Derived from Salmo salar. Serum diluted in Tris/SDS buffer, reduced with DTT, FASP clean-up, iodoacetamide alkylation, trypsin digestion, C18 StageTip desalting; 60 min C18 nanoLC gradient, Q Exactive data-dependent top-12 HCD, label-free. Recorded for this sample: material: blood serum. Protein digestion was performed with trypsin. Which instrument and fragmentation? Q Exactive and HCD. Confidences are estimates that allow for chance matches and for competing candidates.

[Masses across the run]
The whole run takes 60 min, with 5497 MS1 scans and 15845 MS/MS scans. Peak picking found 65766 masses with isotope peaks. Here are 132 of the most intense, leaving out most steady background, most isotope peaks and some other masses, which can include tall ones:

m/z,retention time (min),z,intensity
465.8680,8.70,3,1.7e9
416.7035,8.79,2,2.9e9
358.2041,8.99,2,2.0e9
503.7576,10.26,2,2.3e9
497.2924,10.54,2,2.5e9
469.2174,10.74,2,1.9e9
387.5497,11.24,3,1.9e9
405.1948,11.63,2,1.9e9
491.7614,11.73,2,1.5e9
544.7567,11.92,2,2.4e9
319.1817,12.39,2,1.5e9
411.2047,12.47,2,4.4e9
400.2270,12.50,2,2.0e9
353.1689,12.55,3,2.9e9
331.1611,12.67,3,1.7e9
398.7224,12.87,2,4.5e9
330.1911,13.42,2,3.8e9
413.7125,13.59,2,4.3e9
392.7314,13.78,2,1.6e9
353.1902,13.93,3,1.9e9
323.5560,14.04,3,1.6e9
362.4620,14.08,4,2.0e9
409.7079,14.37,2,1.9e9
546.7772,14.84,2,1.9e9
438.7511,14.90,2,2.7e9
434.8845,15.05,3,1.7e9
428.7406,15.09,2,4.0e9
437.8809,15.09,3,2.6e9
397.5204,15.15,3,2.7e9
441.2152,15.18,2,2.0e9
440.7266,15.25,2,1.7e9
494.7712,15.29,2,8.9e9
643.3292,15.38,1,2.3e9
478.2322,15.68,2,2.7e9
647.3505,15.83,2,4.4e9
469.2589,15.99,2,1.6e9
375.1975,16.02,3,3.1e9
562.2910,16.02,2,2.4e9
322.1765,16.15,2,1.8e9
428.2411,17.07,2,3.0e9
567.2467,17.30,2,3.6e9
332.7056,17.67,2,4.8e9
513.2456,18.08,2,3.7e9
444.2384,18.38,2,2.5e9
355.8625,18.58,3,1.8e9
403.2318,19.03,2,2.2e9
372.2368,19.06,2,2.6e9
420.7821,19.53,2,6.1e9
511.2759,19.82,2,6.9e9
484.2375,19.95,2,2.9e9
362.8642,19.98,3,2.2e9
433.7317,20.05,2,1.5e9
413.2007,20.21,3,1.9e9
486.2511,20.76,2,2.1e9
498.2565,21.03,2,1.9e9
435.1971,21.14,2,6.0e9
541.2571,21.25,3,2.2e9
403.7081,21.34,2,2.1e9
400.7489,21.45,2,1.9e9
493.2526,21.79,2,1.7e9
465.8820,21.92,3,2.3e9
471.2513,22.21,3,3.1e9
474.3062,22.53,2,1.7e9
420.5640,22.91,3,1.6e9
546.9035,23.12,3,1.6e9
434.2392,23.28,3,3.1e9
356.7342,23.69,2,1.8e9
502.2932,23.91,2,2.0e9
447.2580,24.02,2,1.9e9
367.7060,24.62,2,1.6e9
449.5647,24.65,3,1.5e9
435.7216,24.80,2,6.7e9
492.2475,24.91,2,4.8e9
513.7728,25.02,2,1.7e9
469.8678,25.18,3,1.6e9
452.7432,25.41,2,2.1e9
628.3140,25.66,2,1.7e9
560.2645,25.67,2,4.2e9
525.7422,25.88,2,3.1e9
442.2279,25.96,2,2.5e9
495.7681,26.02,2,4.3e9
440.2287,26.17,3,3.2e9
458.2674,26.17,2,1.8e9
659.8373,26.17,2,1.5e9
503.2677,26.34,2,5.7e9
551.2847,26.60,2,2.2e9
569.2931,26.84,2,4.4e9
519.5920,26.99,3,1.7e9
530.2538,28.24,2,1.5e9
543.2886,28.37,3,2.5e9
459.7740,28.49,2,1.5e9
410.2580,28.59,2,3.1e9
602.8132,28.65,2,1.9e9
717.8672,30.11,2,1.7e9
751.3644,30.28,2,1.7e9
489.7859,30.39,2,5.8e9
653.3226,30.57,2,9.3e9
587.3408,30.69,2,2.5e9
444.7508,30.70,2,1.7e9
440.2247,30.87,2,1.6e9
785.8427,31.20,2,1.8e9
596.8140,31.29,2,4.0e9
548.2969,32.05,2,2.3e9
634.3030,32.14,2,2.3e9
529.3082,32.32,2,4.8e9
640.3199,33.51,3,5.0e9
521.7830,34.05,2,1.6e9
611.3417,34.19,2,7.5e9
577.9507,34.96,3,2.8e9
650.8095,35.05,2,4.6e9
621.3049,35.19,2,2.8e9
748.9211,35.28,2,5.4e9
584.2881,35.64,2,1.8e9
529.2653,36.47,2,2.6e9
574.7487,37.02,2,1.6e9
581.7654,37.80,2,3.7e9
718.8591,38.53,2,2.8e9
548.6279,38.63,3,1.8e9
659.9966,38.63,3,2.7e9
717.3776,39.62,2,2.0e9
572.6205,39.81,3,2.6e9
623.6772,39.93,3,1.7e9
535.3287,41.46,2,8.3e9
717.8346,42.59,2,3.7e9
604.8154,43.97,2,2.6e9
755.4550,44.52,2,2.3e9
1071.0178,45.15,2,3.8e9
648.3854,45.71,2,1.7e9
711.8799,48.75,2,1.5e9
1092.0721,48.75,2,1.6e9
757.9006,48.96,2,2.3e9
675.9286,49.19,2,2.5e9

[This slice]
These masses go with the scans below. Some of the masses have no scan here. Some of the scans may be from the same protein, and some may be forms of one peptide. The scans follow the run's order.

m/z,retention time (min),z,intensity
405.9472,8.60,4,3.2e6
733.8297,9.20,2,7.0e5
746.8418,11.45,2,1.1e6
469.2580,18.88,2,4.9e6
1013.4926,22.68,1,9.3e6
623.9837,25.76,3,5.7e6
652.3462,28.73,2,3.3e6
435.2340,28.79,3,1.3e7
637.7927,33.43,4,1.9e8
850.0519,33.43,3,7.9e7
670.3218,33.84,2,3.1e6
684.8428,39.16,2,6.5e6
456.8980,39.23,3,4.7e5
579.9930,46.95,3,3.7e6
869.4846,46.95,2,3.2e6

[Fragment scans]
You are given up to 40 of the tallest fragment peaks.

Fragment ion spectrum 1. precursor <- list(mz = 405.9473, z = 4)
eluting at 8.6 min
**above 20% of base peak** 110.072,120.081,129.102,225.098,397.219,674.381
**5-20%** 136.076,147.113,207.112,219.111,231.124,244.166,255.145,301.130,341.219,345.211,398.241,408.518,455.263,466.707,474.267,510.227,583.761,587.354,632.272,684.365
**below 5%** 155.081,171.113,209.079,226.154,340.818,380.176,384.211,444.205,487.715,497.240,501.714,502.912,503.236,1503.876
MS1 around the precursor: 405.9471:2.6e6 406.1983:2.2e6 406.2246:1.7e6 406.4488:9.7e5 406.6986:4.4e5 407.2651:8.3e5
Best hit: NDKHYHHSFGGPPK, probability 99%
Fragment ions:
110.072	imm H
120.081	imm F
225.098	int. HS
129.102	y1-H2O
244.166	y2
455.263	y5
341.219	y3
147.113	y1
632.272	b11-NH3^2+
510.227	b8^2+
301.130	int. HY
136.076	imm Y
583.761	b9^2+
466.707	b7^2+
408.518	b10^3+
398.241	y4
502.912	y13^3+
155.081	int. GP
226.154	y2-H2O
171.113	y3^2+
501.714	b8-NH3^2+

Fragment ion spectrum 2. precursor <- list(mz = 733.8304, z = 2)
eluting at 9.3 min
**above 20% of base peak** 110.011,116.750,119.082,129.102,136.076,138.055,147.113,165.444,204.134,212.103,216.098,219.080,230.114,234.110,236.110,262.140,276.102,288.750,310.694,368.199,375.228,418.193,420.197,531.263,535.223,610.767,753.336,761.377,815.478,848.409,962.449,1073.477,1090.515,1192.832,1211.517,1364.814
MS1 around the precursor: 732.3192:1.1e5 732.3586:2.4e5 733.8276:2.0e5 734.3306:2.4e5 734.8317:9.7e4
Best hit: ASAM(ox)QNSGGSANLDK, probability 99%
Fragment ions:
212.103	b3-H2O
962.449	y10
848.409	y9
147.113	y1
262.140	y2
230.114	b3
761.377	y8
1073.477	y11-NH3
610.767	y12-NH3^2+
276.102	int. M(ox)Q
216.098	int. GSA
375.228	y3
1090.515	y11
219.080	int. AM(ox)
129.102	y1-H2O

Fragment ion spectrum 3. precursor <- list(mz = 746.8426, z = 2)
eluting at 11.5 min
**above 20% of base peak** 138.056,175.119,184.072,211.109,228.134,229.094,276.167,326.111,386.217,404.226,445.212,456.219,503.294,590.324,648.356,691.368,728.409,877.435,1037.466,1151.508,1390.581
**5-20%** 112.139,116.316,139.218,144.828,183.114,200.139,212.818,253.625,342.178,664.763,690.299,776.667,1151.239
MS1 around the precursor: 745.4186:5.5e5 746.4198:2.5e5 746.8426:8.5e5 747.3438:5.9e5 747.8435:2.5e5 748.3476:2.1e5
Best hit: INNNC(cam)EGTSVQTR, probability 98%
Fragment ions:
877.435	y8
228.134	b2
404.226	y3
590.324	y5
175.119	y1
1037.466	y9
229.094	int. NN
276.167	y2
1151.508	y10
503.294	y4
691.368	y6
211.109	b2-NH3
456.219	b4
386.217	y3-H2O
690.299	y12^2+
200.139	a2
342.178	b3

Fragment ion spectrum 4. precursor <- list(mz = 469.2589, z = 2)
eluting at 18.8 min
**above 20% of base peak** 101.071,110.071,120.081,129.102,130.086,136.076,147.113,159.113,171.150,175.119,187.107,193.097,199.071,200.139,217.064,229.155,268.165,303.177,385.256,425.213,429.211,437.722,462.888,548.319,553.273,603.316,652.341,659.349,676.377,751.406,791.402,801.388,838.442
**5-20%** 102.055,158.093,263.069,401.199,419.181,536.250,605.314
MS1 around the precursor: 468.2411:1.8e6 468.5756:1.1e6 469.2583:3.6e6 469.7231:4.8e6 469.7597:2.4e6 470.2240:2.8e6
Best hit: VSVVQYSR, probability 99%
Fragment ions:
159.113	a2
652.341	y5
838.442	y7
553.273	y4
175.119	y1
187.107	b2
751.406	y6
136.076	imm Y
268.165	b3-H2O
425.213	y3
101.071	imm Q
158.093	y1-NH3
536.250	y4-NH3

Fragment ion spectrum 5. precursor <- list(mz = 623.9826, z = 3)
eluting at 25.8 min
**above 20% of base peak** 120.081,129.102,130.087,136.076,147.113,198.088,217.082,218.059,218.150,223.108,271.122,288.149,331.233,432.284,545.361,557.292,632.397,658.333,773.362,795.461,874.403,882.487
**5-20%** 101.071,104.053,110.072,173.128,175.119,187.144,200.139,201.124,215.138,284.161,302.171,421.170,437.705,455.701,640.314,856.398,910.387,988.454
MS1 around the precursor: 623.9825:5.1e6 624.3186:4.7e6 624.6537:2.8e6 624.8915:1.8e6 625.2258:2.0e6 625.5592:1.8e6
Best hit: MRPTATDTNSYSITIAK, probability 99%
Fragment ions:
136.076	imm Y
632.397	y6
773.362	b7
218.150	y2
129.102	y1-H2O
147.113	y1
271.122	b2-NH3
432.284	y4
288.149	b2
557.292	b5
795.461	y7
882.487	y8
130.087	y1-NH3
217.082	int. TD
658.333	b6
874.403	b8
545.361	y5
331.233	y3
284.161	int. SIT-H2O
187.144	int. IT-CO
640.314	b6-H2O
302.171	int. SIT
200.139	y2-H2O
215.138	int. IT
201.124	y2-NH3
437.705	b8^2+
856.398	b8-H2O
988.454	b9
104.053	imm M

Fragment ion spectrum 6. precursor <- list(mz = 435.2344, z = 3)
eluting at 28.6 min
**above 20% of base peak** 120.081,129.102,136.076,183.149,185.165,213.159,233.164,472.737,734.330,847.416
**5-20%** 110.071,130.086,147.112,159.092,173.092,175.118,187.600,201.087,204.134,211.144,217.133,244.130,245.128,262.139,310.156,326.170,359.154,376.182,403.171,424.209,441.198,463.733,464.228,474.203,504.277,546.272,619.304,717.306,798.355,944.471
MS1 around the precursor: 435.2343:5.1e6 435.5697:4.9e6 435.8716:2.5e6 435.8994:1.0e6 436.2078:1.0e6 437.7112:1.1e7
Best hit: VLFPIDDKNDK, probability 99%
Fragment ions:
185.165	a2
120.081	imm F
472.737	y8^2+
183.149	int. PI-CO
734.330	y6
129.102	y1-H2O
847.416	y7
213.159	b2
147.112	y1
944.471	y8
211.144	int. PI
217.133	int. FP-CO
504.277	y4
130.086	y1-NH3
245.128	int. FP
619.304	y5
546.272	y9^2+
376.182	y3
326.170	int. PID
463.733	y8-H2O^2+
424.209	y7^2+
359.154	y3-NH3
464.228	y8-NH3^2+
262.139	y2
310.156	y5^2+
441.198	int. PIDD
244.130	y2-H2O
717.306	y6-NH3

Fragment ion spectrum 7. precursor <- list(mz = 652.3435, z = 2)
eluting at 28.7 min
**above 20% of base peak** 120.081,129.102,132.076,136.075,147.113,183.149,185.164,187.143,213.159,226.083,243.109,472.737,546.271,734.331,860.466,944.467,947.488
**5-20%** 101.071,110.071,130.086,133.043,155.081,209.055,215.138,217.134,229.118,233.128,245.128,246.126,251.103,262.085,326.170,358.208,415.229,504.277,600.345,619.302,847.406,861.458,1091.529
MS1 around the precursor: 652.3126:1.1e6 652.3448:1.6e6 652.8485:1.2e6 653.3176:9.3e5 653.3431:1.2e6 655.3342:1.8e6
Same neutral mass as scan 6, in a different charge state and at about the same time. The peaks in common include scan 6's y1, y4, y5, y6, y7, y8, y8^2+ and y9^2+.
Best hit: VLFPIDDKNDK, probability 90%
Fragment ions:
213.159	b2
185.164	a2
120.081	imm F
472.737	y8^2+
944.467	y8
129.102	y1-H2O
546.271	y9^2+
147.113	y1
734.331	y6
847.406	y7
1091.529	y9
619.302	y5
130.086	y1-NH3
245.128	int. FP
504.277	y4
217.134	int. FP-CO
326.170	int. PID
229.118	int. ID

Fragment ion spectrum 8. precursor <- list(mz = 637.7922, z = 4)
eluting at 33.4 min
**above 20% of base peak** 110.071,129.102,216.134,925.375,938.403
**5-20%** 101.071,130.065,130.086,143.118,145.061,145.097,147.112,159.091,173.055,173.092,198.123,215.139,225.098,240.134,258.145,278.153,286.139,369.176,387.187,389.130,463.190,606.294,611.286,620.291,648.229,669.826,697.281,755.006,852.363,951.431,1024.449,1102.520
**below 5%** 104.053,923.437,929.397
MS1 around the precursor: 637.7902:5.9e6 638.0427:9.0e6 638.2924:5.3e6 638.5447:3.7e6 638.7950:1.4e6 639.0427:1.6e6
Best hit: DGITASKPEGTGWSHVPMC(cam)MQMK, probability 90%
Fragment ions:
129.102	y1-H2O
925.375	y7
110.071	imm H
216.134	int. SK
938.403	y16^2+
286.139	b3
145.097	int. TA-CO
258.145	a3
173.055	b2
173.092	int. TA
198.123	int. SK-H2O
463.190	y7^2+
147.112	y1
697.281	y5
389.130	int. PMC(cam)
145.061	a2
1024.449	y8
278.153	y2
130.086	y1-NH3
159.091	imm W
369.176	b4-H2O
101.071	imm Q
755.006	y20^3+
648.229	int. PMC(cam)MQ
387.187	b4
225.098	int. SH
215.139	int. IT
104.053	imm M
929.397	y16-H2O^2+

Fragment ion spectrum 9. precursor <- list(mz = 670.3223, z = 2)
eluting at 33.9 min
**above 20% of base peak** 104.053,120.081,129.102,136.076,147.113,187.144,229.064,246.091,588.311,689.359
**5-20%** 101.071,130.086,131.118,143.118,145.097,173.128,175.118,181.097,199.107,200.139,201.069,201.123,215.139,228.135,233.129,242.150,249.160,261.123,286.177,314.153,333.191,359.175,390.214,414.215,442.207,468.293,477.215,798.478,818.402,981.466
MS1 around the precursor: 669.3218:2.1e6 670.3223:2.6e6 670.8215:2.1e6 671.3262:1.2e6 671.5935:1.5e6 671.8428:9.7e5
Best hit: MNLYETPTGWK, probability 99%
Fragment ions:
246.091	b2
104.053	imm M
136.076	imm Y
588.311	y5
689.359	y6
229.064	b2-NH3
129.102	y1-H2O
147.113	y1
981.466	y8
818.402	y7
181.097	int. TP-H2O
359.175	b3
200.139	int. NL-CO
390.214	y3
130.086	y1-NH3
199.107	int. TP
333.191	y2
228.135	int. NL
442.207	int. PTGW

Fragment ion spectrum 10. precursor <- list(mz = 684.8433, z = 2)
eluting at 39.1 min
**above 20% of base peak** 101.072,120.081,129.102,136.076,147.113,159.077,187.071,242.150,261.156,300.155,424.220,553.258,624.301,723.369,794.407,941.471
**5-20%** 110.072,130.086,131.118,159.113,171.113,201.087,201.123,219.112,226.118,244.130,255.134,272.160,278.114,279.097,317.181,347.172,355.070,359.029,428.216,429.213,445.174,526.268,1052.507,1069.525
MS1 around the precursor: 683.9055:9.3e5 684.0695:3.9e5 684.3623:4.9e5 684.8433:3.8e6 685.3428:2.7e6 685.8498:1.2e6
Best hit: DALQFAVAEYNK, probability 99%
Fragment ions:
187.071	b2
624.301	y5
136.076	imm Y
300.155	b3
129.102	y1-H2O
242.150	int. LQ
941.471	y8
120.081	imm F
794.407	y7
261.156	y2
159.077	a2
424.220	y3
147.113	y1
723.369	y6
101.072	imm Q
553.258	y4
526.268	y9-H2O^2+
1052.507	y9-NH3
272.160	a3
201.087	int. AE
130.086	y1-NH3
428.216	b4
171.113	int. AV
278.114	int. YN
1069.525	y9
219.112	int. FA
244.130	y2-NH3
347.172	int. QFA

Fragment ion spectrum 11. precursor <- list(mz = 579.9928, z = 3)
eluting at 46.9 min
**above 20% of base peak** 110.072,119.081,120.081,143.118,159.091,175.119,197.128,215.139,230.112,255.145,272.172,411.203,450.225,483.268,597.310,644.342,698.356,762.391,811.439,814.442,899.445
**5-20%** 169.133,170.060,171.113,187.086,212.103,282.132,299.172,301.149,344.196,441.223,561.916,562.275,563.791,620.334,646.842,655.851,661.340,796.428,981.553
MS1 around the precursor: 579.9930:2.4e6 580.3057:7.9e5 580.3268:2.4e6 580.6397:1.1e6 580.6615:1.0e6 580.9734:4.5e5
Best hit: TQAPVFLGIITNPNPR, probability 99%
Fragment ions:
483.268	y4
698.356	y6
215.139	int. IT
197.128	int. PV
597.310	y5
230.112	b2
811.439	y7
644.342	b6
814.442	b8
255.145	y2-NH3
143.118	int. LG-CO
120.081	imm F
175.119	y1
272.172	y2
981.553	y9
301.149	b3
169.133	int. PV-CO
344.196	int. PVF
212.103	b2-H2O
171.113	int. LG
796.428	b8-H2O

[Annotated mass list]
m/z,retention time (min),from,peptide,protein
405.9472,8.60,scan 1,NDKHYHHSFGGPPK,Alpha-2-antiplasmin isoform X1 (A0ABM3DLQ9)
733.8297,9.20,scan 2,ASAM(ox)QNSGGSANLDK,Alpha-2-antiplasmin isoform X1 (A0ABM3DLQ9)
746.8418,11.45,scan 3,INNNC(cam)EGTSVQTR,Thrombospondin-1 (A0A1S3M8F6)
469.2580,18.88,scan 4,VSVVQYSR,Collagen alpha-3(VI) chain isoform X1 (A0ABM3DYG7)
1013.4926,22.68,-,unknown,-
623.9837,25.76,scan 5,MRPTATDTNSYSITIAK,PROF2
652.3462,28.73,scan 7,VLFPIDDKNDK,Alpha-2-antiplasmin isoform X1 (A0ABM3DLQ9)
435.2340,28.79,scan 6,VLFPIDDKNDK,Alpha-2-antiplasmin isoform X1 (A0ABM3DLQ9)
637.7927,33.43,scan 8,DGITASKPEGTGWSHVPMC(cam)MQMK,fel
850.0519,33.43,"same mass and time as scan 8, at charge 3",DGITASKPEGTGWSHVPMC(cam)MQMK,fel
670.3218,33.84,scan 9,MNLYETPTGWK,pgm1
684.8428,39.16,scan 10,DALQFAVAEYNK,CYT
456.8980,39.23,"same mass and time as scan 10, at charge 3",DALQFAVAEYNK,CYT
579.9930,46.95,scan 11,TQAPVFLGIITNPNPR,Alpha-2-antiplasmin isoform X1 (A0ABM3DLQ9)
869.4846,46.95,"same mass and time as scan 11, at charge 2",TQAPVFLGIITNPNPR,Alpha-2-antiplasmin isoform X1 (A0ABM3DLQ9)

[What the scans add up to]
- Scans 1, 2, 6, 7 and 11: 4 peptides of Alpha-2-antiplasmin isoform X1 (LOC106581172, A0ABM3DLQ9). These scans cover residues 445-497 of its 497 residues.